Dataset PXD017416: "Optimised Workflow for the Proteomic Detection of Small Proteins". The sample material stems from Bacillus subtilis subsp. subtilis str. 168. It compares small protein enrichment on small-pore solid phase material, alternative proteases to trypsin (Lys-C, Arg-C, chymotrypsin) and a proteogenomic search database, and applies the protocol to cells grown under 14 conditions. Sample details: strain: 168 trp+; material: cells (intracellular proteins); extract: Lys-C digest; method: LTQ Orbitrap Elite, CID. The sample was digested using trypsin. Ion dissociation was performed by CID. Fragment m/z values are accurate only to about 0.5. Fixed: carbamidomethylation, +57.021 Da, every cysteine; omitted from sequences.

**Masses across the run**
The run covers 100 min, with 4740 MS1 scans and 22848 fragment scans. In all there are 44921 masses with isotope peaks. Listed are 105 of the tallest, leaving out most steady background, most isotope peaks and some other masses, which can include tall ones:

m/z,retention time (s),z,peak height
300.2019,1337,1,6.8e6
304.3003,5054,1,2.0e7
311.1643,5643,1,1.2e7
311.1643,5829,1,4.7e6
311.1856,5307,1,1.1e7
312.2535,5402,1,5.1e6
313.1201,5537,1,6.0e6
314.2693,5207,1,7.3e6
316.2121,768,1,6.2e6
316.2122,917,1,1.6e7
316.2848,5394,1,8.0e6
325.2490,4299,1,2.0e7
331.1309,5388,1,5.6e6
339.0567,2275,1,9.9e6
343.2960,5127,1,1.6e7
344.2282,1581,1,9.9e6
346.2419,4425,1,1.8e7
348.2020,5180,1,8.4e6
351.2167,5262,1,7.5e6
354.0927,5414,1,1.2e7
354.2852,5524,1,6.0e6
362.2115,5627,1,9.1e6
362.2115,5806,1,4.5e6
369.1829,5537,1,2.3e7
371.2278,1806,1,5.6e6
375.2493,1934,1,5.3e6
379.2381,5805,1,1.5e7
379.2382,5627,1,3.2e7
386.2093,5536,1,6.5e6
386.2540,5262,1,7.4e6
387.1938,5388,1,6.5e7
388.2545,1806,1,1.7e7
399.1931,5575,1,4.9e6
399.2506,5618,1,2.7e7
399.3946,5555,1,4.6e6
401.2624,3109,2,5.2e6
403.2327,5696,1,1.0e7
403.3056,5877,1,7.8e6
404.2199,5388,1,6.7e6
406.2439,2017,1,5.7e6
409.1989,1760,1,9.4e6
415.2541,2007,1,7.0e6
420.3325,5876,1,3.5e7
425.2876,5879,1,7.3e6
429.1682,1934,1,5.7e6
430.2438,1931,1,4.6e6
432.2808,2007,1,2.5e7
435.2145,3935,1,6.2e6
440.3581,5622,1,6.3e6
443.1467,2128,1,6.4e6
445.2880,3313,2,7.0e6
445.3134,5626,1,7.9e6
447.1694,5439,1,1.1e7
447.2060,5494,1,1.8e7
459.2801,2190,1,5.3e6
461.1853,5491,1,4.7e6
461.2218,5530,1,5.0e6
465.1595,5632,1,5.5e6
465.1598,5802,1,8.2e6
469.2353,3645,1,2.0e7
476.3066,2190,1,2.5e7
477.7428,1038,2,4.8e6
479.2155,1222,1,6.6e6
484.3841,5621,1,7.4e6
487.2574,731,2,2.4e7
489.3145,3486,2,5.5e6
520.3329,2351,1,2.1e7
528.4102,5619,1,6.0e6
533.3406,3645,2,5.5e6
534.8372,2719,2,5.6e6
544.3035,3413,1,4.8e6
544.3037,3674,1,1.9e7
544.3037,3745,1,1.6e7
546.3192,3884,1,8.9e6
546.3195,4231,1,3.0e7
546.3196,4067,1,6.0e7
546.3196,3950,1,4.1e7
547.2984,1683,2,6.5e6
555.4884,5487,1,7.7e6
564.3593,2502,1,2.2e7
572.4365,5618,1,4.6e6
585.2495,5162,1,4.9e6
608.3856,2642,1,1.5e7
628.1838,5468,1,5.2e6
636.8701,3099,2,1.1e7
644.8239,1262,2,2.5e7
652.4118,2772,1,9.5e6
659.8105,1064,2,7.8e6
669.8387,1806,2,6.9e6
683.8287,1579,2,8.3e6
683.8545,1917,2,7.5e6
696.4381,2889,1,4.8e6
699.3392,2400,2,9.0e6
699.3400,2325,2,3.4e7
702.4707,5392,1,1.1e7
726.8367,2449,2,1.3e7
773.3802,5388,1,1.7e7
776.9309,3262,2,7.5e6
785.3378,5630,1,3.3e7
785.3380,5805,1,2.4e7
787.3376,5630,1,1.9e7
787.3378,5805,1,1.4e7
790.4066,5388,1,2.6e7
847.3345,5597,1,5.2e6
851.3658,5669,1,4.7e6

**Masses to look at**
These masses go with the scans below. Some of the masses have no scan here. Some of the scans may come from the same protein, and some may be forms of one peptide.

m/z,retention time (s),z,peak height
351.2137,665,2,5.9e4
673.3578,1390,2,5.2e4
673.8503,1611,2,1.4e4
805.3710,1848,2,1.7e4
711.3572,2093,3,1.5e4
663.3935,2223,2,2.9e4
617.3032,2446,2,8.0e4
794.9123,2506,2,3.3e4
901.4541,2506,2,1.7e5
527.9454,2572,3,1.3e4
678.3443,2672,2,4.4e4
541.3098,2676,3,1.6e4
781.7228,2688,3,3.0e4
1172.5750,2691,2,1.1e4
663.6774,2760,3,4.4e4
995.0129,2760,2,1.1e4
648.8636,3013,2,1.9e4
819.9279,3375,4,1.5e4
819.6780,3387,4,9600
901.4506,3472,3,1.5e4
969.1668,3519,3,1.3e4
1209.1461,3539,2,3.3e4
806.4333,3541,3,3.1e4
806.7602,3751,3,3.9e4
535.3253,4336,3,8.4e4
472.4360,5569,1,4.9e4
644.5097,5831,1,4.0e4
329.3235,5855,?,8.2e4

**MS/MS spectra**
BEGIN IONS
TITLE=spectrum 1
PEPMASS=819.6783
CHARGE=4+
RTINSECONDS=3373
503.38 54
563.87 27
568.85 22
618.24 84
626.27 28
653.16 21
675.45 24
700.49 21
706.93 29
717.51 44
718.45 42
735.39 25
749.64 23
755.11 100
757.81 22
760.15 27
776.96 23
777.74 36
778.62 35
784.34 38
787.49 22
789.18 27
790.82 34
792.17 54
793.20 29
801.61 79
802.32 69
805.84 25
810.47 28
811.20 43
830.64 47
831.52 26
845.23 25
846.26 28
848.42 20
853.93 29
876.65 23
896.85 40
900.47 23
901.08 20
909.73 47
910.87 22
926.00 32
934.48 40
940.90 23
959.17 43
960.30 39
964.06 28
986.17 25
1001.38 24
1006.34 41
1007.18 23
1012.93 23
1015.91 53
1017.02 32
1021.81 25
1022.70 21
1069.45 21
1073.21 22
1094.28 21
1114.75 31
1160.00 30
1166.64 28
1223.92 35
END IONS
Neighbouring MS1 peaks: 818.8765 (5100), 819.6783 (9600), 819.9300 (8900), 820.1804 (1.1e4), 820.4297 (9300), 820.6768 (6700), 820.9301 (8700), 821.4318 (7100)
Match: MESKIEILSTINVEHSDDLYKIVDTLNR
Estimated confidence: near certain, 99%
Protein: Uncharacterized protein YpmA (ypmA, P54395)
Matched peaks:
y4 503.38
y6-NH3 or b6-H2O 700.49
y6 717.51
y7 830.64
y14^2 845.23
y23^3 896.85
y15^2 909.73
y24^3 934.48
y16^2 959.17
b17^2 964.06
y17^2 1015.91
b18^2 1021.81
b20^2 1160.00
y20^2 1166.64
b21^2 1223.92

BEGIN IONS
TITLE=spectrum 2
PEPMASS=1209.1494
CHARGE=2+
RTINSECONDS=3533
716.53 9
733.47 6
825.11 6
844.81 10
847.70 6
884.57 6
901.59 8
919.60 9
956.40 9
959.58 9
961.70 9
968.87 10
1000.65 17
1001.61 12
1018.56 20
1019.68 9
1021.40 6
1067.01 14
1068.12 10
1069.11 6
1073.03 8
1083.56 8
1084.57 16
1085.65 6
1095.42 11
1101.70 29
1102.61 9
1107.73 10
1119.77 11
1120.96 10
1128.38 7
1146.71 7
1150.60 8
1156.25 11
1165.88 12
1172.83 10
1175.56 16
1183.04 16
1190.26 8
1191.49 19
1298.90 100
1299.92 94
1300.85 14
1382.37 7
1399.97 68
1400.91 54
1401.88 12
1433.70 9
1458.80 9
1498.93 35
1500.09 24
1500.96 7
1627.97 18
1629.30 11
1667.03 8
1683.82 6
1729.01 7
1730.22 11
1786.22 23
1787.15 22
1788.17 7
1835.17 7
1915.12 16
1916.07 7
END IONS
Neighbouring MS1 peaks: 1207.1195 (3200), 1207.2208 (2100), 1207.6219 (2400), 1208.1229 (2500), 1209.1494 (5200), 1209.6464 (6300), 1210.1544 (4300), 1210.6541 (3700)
Match: LNGFAEGTEVTPELLLETGVISK
Estimated confidence: near certain, 99%
Protein: Large ribosomal subunit protein uL15 (rplO, P19946)
Matched peaks:
y7-NH3 716.53
y7 733.47
y17-H2O^2 884.57
b9-H2O 901.59
b9 919.60
y9 959.58
b10-H2O 1000.65
b10 1018.56
b10+i 1019.68
y10 1073.03
b11-H2O 1101.70
b11 1119.77
y12 1298.90
y12+i 1299.92
y13 1399.97
y13+i 1400.91
b14 1458.80
y14 1498.93
y14+i 1500.09
y15 1627.97
b16-H2O 1667.03
y16 1729.01
y17 1786.22
y17+i 1787.15
y18 or b18 1915.12

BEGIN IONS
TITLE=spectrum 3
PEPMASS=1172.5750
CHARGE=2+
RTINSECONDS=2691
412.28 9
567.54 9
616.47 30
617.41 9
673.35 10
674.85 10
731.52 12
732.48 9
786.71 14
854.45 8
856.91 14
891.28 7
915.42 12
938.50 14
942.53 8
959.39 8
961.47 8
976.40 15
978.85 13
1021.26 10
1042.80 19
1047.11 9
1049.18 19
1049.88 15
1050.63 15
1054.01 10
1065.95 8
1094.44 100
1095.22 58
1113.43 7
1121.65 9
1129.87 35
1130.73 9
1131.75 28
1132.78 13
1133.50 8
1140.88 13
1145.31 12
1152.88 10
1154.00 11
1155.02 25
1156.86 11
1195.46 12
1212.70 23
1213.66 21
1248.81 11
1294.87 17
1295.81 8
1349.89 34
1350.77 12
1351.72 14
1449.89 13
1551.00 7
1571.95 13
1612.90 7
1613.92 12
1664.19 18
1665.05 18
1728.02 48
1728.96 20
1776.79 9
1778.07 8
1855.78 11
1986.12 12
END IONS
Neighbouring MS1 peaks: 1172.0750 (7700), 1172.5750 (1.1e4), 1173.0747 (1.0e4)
Match: unassigned

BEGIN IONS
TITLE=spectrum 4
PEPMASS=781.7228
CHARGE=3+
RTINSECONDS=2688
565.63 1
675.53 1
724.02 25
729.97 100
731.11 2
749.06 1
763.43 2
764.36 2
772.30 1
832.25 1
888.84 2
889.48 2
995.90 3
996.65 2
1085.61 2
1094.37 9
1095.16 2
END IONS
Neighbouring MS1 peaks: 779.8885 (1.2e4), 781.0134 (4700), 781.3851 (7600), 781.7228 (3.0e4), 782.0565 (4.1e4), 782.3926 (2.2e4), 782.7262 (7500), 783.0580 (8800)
Match: GVPVDVINTVHYGTCN[Deamidated]GAEVLK
Estimated confidence: likely, 75%
Protein: Lichenan-specific phosphotransferase enzyme IIB component (licB, P46318), if the peptide is right
Matched peaks:
y20-H2O^3 724.02
y20^3 729.97
y16^2 888.84
y18^2 995.90
y20^2 1094.37

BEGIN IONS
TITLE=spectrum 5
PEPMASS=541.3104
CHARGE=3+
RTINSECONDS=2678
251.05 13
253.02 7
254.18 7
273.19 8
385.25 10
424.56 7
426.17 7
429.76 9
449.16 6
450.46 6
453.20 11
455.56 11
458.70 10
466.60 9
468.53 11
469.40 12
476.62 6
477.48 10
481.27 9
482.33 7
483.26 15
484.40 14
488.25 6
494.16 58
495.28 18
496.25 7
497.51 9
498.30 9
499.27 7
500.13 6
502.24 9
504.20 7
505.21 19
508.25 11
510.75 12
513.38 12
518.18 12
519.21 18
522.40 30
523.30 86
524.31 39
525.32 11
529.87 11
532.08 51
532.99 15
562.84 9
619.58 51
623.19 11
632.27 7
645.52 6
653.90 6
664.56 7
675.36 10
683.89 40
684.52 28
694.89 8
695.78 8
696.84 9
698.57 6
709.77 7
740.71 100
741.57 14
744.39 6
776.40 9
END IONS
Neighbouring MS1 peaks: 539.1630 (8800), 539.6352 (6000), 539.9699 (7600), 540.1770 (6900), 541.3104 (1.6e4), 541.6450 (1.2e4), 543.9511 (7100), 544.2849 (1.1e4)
Match: AALELSEHITLIPSK
Estimated confidence: very likely, 90%
Protein: Uncharacterized protein YdfG (ydfG, P96684)
Matched peaks:
b4 385.25
y13^3 494.16
y9^2 519.21
y10^2 562.84
y11^2 619.58
y12^2 683.89
b13^2 694.89
y13^2 740.71

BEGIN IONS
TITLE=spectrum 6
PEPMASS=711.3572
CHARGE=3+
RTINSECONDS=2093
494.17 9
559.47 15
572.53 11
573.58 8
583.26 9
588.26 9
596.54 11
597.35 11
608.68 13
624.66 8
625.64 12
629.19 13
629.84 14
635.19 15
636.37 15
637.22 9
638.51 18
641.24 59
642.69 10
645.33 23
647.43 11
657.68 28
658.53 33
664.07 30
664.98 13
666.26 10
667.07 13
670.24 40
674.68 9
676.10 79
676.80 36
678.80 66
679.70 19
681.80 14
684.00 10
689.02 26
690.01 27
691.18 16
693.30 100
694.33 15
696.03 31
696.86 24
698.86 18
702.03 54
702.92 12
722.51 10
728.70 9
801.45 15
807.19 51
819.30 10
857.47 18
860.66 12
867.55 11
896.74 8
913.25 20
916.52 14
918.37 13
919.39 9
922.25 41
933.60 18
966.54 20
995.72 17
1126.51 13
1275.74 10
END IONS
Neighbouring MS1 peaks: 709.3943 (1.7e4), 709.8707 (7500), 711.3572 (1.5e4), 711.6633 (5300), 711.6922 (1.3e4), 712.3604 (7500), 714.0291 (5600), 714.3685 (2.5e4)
Match: AAM[Oxidation]ETGVARITVDPEEVAEK
Estimated confidence: very likely, 90%
Protein: Bifunctional malic/malolactic enzyme (ytsJ, O34962)
Matched peaks:
y18^3 664.07
b13^2 666.26
b7 676.10
y12^2 693.30
y7 801.45
y15^2 807.19
y16^2 857.47
y8 916.52
y17^2 922.25
y18^2 995.72

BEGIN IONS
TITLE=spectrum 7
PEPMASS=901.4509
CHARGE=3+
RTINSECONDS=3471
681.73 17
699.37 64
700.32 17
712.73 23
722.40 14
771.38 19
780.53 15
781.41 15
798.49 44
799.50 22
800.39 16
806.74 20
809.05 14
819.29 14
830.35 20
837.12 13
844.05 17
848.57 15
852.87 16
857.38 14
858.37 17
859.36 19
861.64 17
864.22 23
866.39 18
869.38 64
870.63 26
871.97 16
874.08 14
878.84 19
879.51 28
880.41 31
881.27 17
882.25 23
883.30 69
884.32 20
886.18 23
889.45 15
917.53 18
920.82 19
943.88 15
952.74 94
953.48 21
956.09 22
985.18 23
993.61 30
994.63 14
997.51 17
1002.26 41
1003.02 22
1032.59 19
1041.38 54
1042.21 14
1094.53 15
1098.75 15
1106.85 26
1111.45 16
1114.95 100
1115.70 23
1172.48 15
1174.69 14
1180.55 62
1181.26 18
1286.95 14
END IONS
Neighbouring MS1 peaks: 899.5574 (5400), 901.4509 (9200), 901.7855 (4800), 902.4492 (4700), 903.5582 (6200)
Match: DNLMFGLALDEENKNQAVFTIYR at M+1
Estimated confidence: toss-up, 55%
Runners-up: DNLMFGLALDEEN[Deamidated]KNQAVFTIYR (long shot, 30%); DNLMFGLALDEENKN[Deamidated]QAVFTIYR (long shot, 10%)
The 1 Da shift has two readings: isotope or deamidation.
Protein: Uncharacterized protein YpmA (ypmA, P54395)
Matched peaks under the best match:
y5 699.37
y5+i 700.32
y6 798.49
y6+i 799.50
y13^2 806.74
b15^2 852.87
y14^2 864.22
y7 869.38
b17^2 952.74
y16^2 956.09
y8 997.51
b18^2 1002.26
y18^2 1041.38
y9 1111.45
y19^2 1114.95
y20^2 1180.55

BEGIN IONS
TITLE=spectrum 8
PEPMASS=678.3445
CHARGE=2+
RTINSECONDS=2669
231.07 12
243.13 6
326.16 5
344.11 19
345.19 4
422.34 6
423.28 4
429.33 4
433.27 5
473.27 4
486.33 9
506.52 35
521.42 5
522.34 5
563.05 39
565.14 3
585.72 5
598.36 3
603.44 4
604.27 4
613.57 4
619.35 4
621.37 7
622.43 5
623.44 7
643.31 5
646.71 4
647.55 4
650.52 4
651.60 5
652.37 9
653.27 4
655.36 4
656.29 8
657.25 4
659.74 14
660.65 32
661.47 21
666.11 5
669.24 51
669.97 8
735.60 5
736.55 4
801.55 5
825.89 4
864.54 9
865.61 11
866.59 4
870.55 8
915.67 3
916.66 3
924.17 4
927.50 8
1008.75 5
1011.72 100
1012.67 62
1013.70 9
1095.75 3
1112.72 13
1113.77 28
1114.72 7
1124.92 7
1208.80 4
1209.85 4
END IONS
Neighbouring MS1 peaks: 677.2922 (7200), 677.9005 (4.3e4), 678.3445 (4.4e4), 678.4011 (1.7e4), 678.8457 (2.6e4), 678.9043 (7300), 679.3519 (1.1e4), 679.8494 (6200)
Match: NQTFELTVFQ[Deamidated]K
Estimated confidence: very likely, 90%
Protein: Uncharacterized protein YkuJ (ykuJ, O34588)
Matched peaks:
b2 243.13
b3 344.11
b4-H2O 473.27
y4 522.34
b5-NH3 603.44
y5 623.44
prec-H2O^2 669.24
y7 865.61
y7+i 866.59
b8-H2O 915.67
y8 1012.67
y8+i 1013.70
y9-H2O 1095.75
y9 1113.77
y9+i 1114.72

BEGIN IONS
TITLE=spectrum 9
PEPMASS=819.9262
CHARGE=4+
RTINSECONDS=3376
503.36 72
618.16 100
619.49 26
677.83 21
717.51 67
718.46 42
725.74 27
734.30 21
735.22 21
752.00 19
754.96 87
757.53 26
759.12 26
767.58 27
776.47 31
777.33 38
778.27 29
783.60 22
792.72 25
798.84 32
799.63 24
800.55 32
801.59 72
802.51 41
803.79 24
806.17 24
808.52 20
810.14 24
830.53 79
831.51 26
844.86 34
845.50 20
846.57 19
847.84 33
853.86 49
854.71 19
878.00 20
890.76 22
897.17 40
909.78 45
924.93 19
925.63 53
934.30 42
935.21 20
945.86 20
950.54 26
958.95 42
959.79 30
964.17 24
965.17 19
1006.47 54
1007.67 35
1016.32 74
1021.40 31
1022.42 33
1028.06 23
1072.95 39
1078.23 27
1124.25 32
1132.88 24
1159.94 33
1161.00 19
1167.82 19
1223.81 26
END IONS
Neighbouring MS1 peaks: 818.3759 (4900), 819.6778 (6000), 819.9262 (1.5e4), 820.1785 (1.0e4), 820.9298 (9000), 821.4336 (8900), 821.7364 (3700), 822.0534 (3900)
Match: MESKIEILSTINVEHSDDLYKIVDTLNR at M+1
Estimated confidence: very likely, 90%
Runners-up: MESKIEILSTIN[Deamidated]VEHSDDLYKIVDTLNR (long shot, 10%)
The 1 Da shift has two readings: isotope or deamidation.
Protein: Uncharacterized protein YpmA (ypmA, P54395)
Matched peaks under the best match:
y4 503.36
y6 717.51
y7 830.53
y14^2 844.86
y22^3 or b22^3 853.86
y15^2 909.78
y24^3 934.30
y16^2 or b25^3 958.95
b17^2 964.17
y17^2 1016.32
y18^2 1072.95
b19^2 1078.23
b20^2 1159.94

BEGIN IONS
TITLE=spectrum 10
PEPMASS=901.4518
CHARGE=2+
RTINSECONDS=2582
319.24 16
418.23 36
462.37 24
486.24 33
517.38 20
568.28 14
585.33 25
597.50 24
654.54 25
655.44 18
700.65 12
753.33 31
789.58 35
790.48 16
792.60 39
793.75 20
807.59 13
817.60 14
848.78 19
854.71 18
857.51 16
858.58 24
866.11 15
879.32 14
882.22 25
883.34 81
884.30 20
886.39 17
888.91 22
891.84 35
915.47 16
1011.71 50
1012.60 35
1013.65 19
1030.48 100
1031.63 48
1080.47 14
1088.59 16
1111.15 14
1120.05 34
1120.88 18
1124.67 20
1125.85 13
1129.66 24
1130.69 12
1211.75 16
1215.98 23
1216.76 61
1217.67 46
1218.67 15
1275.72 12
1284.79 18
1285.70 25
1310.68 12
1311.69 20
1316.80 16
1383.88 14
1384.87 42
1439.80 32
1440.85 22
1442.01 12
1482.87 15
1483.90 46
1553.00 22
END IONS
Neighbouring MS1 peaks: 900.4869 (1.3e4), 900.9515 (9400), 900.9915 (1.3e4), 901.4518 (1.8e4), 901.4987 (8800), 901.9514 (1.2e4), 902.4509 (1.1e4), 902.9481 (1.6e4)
Match: no peptide assigned

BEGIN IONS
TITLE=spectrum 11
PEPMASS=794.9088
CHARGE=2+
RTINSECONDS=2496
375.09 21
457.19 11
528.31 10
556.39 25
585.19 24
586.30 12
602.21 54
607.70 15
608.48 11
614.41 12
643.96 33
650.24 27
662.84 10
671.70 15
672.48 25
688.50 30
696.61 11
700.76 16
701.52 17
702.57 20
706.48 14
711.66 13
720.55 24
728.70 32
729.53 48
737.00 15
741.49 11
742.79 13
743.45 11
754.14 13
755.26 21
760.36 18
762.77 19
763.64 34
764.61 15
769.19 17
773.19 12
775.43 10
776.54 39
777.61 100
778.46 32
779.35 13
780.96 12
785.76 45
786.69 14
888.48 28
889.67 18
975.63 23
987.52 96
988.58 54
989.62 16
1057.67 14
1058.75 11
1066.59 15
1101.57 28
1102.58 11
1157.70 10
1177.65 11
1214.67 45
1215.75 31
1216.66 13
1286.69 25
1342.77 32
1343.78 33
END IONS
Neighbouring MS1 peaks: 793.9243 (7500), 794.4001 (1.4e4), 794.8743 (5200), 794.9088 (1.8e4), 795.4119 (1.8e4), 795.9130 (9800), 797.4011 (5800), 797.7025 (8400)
Match: M[Oxidation]VDGIRSLVNLQNN
Estimated confidence: near certain, 99%
Protein: Uncharacterized protein YdjO (ydjO, O34759)
Matched peaks:
y3 375.09
y5 602.21
y11^2 614.41
b6 688.50
b7 775.43
prec-H2O^2 785.76
b8 888.48
b8+i 889.67
b9 987.52
b9+i 988.58
y9 1057.67
y9+i 1058.75
b10 1101.57
b10+i 1102.58
b11 1214.67
b11+i 1215.75
y12 or b12 1342.77

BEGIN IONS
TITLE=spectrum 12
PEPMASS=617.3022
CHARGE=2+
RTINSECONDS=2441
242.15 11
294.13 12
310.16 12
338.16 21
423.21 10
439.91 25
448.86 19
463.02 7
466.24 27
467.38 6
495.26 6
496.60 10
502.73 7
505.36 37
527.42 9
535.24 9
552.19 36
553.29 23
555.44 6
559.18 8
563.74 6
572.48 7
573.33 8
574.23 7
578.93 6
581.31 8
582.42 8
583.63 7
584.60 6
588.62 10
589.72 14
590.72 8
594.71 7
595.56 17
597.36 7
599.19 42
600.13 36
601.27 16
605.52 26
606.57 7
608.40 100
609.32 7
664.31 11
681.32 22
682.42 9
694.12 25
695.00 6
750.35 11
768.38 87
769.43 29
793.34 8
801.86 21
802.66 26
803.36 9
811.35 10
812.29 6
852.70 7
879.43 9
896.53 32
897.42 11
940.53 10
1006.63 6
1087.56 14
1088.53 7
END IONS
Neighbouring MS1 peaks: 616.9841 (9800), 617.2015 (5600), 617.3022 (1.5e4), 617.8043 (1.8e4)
Match: [Gln->pyro-Glu]-QLIQSEEEFK
Estimated confidence: near certain, 99%
Protein: Monothiol bacilliredoxin BrxC (brxC, P39914)
Matched peaks:
y2 294.13
a3 310.16
b3 338.16
y3 423.21
y7^2 448.86
b4 466.24
b4+i 467.38
y8^2 505.36
b5-H2O or y4-NH3 535.24
y4 552.19
prec-H2O^2 608.40
b6-H2O or y5-NH3 664.31
y5 681.32
y6-H2O 750.35
y6 768.38
y6+i 769.43
b7-H2O 793.34
b7 811.35
b7+i 812.29
y7 896.53
y7+i 897.42
b8 940.53
b9 1087.56
b9+i 1088.53

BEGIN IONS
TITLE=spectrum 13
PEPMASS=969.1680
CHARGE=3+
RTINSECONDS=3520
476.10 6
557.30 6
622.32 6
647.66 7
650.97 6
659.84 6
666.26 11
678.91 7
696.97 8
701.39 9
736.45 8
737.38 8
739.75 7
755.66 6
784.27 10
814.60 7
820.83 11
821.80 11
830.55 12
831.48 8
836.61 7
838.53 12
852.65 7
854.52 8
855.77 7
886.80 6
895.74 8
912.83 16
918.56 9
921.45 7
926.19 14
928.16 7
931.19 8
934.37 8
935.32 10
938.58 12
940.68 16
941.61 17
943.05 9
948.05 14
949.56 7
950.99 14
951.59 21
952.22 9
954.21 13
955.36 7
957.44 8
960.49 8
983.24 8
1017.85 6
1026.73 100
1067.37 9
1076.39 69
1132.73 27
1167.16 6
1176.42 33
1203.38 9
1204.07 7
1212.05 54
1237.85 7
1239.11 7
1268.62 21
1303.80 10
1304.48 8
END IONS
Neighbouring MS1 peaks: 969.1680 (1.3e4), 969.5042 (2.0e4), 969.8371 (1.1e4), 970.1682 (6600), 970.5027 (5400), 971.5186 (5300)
Match: AVEAIASLVSEDELSADYVIPAPFDKR
Estimated confidence: very likely, 90%
Protein: Bifunctional malic/malolactic enzyme (ytsJ, O34962)
Matched peaks:
b8-H2O 737.38
y7 830.55
y7+i 831.48
b9 854.52
y25^3 912.83
y16^2 918.56
b10 941.61
y17^2 983.24
y18^2 1026.73
y19^2 1076.39
y20^2 1132.73
y21^2 1176.42
y22^2 1212.05
y23^2 1268.62
y24^2 1303.80

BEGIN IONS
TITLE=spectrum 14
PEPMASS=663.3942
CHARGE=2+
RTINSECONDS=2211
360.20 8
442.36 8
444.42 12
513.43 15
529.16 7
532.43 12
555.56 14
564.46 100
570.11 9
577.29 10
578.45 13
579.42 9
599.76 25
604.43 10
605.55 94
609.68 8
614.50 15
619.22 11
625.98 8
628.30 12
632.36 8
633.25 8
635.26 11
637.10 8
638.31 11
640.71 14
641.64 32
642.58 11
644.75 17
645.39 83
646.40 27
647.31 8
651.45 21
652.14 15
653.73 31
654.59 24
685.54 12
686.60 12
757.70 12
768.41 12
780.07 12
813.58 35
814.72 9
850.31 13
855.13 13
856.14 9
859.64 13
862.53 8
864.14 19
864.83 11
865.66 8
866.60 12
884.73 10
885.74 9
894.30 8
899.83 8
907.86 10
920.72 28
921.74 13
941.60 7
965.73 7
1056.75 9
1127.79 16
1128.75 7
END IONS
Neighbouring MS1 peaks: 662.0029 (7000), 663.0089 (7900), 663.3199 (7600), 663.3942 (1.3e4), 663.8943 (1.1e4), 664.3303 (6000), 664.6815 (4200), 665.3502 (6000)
Match: VVAN[Deamidated]GAGAAGIAIIK
Estimated confidence: near certain, 98%
Protein: Bifunctional malic/malolactic enzyme (ytsJ, O34962)
Matched peaks:
b5 442.36
y4 444.42
b6 513.43
y12^2 529.16
y13^2 564.46
y6 614.50
b8 641.64
b8+i 642.58
y7 685.54
y9 813.58
y9+i 814.72
y10 884.73
y11 941.60
y12 1056.75
y13 1127.79
y13+i 1128.75

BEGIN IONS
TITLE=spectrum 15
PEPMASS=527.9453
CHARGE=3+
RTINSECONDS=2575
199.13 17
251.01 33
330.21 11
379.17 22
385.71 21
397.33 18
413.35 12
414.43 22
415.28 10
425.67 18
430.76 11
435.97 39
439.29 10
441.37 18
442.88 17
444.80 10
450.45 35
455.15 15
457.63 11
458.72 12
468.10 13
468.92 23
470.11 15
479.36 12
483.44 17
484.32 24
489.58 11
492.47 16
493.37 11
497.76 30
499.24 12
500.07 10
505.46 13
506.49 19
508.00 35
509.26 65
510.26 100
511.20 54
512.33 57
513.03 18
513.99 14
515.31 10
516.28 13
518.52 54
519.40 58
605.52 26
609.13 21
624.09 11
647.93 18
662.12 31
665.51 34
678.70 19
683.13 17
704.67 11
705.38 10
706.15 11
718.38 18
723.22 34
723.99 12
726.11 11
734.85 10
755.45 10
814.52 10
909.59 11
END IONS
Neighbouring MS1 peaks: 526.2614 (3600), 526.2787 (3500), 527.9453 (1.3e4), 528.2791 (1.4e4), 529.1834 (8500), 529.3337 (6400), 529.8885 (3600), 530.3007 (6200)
Match: HDLSDDELRQLLK
Estimated confidence: near certain, 99%
Protein: HTH-type transcriptional regulator GlnR (glnR, P37582)
Matched peaks:
y6^2 385.71
y7^2 450.45
y4-NH3 484.32
y8^2 508.00
b10^2 605.52
y10^2 609.13
b11^2 662.12
y11^2 665.51
b6 683.13
b12^2 718.38
y12^2 723.22

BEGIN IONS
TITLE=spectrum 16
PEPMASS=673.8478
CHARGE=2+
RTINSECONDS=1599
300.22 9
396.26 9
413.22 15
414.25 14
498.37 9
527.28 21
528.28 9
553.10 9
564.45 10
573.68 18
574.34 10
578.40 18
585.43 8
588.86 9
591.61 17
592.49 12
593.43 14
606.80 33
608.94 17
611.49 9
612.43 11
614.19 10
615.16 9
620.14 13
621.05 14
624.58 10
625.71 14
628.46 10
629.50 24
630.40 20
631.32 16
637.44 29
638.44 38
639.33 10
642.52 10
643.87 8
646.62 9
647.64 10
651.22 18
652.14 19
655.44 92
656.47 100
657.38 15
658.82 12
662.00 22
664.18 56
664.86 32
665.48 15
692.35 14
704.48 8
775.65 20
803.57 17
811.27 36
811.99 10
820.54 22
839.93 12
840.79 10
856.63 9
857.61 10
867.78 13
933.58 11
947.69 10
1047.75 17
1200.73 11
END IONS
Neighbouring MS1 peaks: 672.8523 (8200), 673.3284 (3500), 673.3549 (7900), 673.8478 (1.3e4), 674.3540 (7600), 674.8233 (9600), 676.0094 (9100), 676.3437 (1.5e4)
Match: SLVNLQNN[Deamidated]SQTK
Estimated confidence: toss-up, 50%
Runners-up: SLVNLQNNSQ[Deamidated]TK (toss-up, 40%)
The doubt is over which residue is modified.
Protein: Uncharacterized protein YdjO (ydjO, O34759)
Matched peaks under the best match:
b3 300.22
b4-H2O 396.26
b5 527.28
b5+i 528.28
y5 578.40
b6-H2O 637.44
b6-NH3 638.44
b6-NH3+i 639.33
b6 655.44
prec-H2O^2 664.86
y6 692.35
y7 820.54
y8 933.58
y9 1047.75
b11 1200.73

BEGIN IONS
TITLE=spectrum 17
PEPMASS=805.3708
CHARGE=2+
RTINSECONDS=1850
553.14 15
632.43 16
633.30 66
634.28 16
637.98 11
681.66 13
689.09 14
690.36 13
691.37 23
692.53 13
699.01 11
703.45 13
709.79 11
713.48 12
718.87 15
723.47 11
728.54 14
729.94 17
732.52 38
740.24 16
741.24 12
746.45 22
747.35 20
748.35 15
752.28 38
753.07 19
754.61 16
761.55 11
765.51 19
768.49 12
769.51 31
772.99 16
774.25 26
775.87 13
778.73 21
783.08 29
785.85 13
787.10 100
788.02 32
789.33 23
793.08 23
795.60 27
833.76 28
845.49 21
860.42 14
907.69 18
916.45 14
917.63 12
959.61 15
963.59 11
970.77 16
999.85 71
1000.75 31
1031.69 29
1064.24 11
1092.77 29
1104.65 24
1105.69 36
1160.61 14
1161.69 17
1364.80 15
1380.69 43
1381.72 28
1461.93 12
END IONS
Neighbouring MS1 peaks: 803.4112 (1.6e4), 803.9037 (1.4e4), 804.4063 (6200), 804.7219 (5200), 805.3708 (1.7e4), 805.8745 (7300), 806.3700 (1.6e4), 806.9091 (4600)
Match: TQGYEDALVNAEGDK
Estimated confidence: near certain, 99%
Protein: Stage III sporulation protein AH (spoIIIAH, P49785)
Matched peaks:
y6 633.30
y6+i 634.28
y7 732.52
y8 845.49
b8-H2O 860.42
y9 916.45
y10 1031.69
y11 1160.61
y13 1380.69
y13+i 1381.72

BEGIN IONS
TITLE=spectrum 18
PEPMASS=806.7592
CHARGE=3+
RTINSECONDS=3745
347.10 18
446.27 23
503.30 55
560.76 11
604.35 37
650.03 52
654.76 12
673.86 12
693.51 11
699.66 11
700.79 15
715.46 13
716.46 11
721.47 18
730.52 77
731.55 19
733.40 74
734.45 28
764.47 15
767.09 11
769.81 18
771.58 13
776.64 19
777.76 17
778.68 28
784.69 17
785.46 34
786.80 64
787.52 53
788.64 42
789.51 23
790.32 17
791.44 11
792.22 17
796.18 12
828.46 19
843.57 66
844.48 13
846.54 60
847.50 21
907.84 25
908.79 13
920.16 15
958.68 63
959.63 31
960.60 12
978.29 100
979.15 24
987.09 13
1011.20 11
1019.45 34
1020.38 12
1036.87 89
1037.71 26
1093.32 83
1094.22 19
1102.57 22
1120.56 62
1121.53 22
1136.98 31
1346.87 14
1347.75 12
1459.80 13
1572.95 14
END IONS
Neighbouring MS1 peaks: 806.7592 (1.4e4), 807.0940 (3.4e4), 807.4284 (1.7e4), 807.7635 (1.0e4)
Match: LN[Deamidated]GFAEGTEVTPELLLETGVISK
Estimated confidence: likely, 80%
Protein: Large ribosomal subunit protein uL15 (rplO, P19946), if the peptide is right
Matched peaks:
y3 347.10
y4 446.27
y5 503.30
b11^2 560.76
y6 604.35
y12^2 650.03
b13^2 673.86
y13^2 700.79
y7-H2O 715.46
b14-H2O^2 721.47
b14^2 730.52
y7 733.40
y7+i 734.45
b15^2 786.80
y8-H2O 828.46
b16^2 843.57
y8 846.54
y8+i 847.50
b17^2 907.84
b18^2 958.68
b19^2 987.09
b10 1019.45
b10+i 1020.38
b20^2 1036.87
b21^2 1093.32
b11 1120.56
b11+i 1121.53
b22^2 1136.98
b14 1459.80

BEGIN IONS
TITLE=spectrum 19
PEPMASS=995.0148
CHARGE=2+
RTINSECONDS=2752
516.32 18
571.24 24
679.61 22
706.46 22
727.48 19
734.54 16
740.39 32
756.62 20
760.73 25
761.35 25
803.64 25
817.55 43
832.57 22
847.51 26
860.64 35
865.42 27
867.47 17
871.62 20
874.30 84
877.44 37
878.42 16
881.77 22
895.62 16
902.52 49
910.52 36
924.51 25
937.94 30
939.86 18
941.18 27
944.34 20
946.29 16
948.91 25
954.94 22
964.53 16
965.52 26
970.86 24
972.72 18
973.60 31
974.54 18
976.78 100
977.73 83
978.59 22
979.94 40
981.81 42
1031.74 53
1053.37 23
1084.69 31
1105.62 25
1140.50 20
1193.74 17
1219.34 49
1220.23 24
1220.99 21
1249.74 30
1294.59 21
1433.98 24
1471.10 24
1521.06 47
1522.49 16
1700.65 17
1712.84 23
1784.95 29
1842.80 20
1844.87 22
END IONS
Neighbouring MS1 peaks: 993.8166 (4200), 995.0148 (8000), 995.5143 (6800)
Match: IEILSTINVEHSDDLYK
Estimated confidence: near certain, 99%
Protein: Uncharacterized protein YpmA (ypmA, P54395)
Matched peaks:
y6 740.39
y13^2 761.35
y14^2 817.55
b8-NH3 867.47
y15^2 874.30
y7 877.44
y7+i 878.42
b9-H2O 965.52
y9 1105.62
b11 1249.74
b16 1842.80

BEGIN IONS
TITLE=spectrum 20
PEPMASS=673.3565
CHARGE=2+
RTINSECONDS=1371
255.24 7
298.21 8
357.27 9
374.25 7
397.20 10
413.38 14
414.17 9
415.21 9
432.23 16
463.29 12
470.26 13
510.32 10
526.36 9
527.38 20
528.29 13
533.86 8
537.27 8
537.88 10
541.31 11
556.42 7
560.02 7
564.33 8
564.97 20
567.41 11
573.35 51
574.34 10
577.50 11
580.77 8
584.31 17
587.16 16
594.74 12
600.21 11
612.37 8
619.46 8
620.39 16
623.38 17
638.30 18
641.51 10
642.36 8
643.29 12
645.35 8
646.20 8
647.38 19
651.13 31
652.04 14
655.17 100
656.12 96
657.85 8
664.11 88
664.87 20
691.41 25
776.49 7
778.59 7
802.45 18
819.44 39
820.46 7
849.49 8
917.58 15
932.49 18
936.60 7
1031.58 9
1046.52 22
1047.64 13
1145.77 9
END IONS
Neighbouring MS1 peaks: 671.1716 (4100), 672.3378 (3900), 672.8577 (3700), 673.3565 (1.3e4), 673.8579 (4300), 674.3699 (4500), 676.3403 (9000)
Match: SLVNLQNNSQTK
Estimated confidence: near certain, 99%
Protein: Uncharacterized protein YdjO (ydjO, O34759)
Matched peaks:
b4-NH3 397.20
y4 463.29
b5-NH3 510.32
b5 527.38
y10-H2O^2 564.33
y10^2 573.35
b6-NH3 638.30
prec-H2O^2 664.11
y6 691.41
y7 819.44
y7+i 820.46
y8 932.49
y9 1046.52
y9+i 1047.64

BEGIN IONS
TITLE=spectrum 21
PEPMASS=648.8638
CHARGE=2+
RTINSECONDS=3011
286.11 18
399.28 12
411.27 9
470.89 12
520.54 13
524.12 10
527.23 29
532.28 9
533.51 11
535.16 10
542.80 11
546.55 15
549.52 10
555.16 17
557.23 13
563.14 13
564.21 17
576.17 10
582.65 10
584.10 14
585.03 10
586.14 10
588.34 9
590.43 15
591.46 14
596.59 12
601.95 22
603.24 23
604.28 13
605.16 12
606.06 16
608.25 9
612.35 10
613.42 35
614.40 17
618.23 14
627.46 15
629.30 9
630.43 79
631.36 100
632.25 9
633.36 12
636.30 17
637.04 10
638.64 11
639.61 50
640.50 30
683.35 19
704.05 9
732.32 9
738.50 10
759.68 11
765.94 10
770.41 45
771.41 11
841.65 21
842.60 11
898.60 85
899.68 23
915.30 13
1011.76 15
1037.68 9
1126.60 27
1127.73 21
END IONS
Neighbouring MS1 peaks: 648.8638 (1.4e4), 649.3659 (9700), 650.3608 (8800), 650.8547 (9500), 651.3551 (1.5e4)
Match: AVDLGASYFILK
Estimated confidence: near certain, 99%
Protein: Stage 0 sporulation protein A (spo0A, P06534)
Matched peaks:
b3 286.11
b4 399.28
b6 527.23
y11^2 613.42
prec-H2O^2 639.61
y5 683.35
y6 770.41
y6+i 771.41
y7 841.65
y7+i 842.60
y8 898.60
y8+i 899.68
y9 1011.76
b10 1037.68
y10 1126.60
y10+i 1127.73

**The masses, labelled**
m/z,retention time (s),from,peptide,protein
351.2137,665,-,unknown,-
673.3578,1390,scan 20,SLVNLQNNSQTK,ydjO
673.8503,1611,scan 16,SLVNLQNN[Deamidated]SQTK (site uncertain),ydjO
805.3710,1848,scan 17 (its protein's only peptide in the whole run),TQGYEDALVNAEGDK,spoIIIAH (rests on one peptide)
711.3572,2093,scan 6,AAM[Oxidation]ETGVARITVDPEEVAEK,ytsJ
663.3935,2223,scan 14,VVAN[Deamidated]GAGAAGIAIIK,ytsJ
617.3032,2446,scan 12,[Gln->pyro-Glu]-QLIQSEEEFK,brxC
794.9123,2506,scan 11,M[Oxidation]VDGIRSLVNLQNN,ydjO
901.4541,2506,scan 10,unknown,-
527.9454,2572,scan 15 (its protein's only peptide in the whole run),HDLSDDELRQLLK,glnR (rests on one peptide)
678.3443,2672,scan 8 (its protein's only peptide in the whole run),NQTFELTVFQ[Deamidated]K,ykuJ (rests on one peptide)
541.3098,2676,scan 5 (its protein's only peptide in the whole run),AALELSEHITLIPSK,ydfG (rests on one peptide)
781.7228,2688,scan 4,GVPVDVINTVHYGTCN[Deamidated]GAEVLK (uncertain),"licB, if the peptide is right"
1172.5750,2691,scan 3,unknown,-
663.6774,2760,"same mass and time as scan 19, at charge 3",IEILSTINVEHSDDLYK,ypmA
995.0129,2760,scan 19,IEILSTINVEHSDDLYK,ypmA
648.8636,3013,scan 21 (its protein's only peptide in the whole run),AVDLGASYFILK,spo0A (rests on one peptide)
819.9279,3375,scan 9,MESKIEILSTINVEHSDDLYKIVDTLNR at M+1,ypmA
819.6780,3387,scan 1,MESKIEILSTINVEHSDDLYKIVDTLNR,ypmA
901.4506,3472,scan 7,DNLMFGLALDEENKNQAVFTIYR at M+1 (uncertain),ypmA
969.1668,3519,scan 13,AVEAIASLVSEDELSADYVIPAPFDKR,ytsJ
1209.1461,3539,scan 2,LNGFAEGTEVTPELLLETGVISK,rplO
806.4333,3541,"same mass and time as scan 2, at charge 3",LNGFAEGTEVTPELLLETGVISK,rplO
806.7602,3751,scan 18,LN[Deamidated]GFAEGTEVTPELLLETGVISK (uncertain),"rplO, if the peptide is right"
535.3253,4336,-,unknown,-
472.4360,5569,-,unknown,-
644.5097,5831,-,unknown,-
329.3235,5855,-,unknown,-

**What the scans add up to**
- Scans 1, 7, 9 and 19: 3 peptides of Uncharacterized protein YpmA (ypmA, P54395). These scans cover residues 1-28 and 33-55 of its 56 residues.
- Scans 6, 13 and 14: 3 peptides of Bifunctional malic/malolactic enzyme (ytsJ, O34962). These scans cover residues 187-201, 344-370 and 382-401 of its 410 residues.
- Scans 11, 16 and 20: 2 peptides of Uncharacterized protein YdjO (ydjO, O34759). These scans cover residues 50-67 of its 69 residues.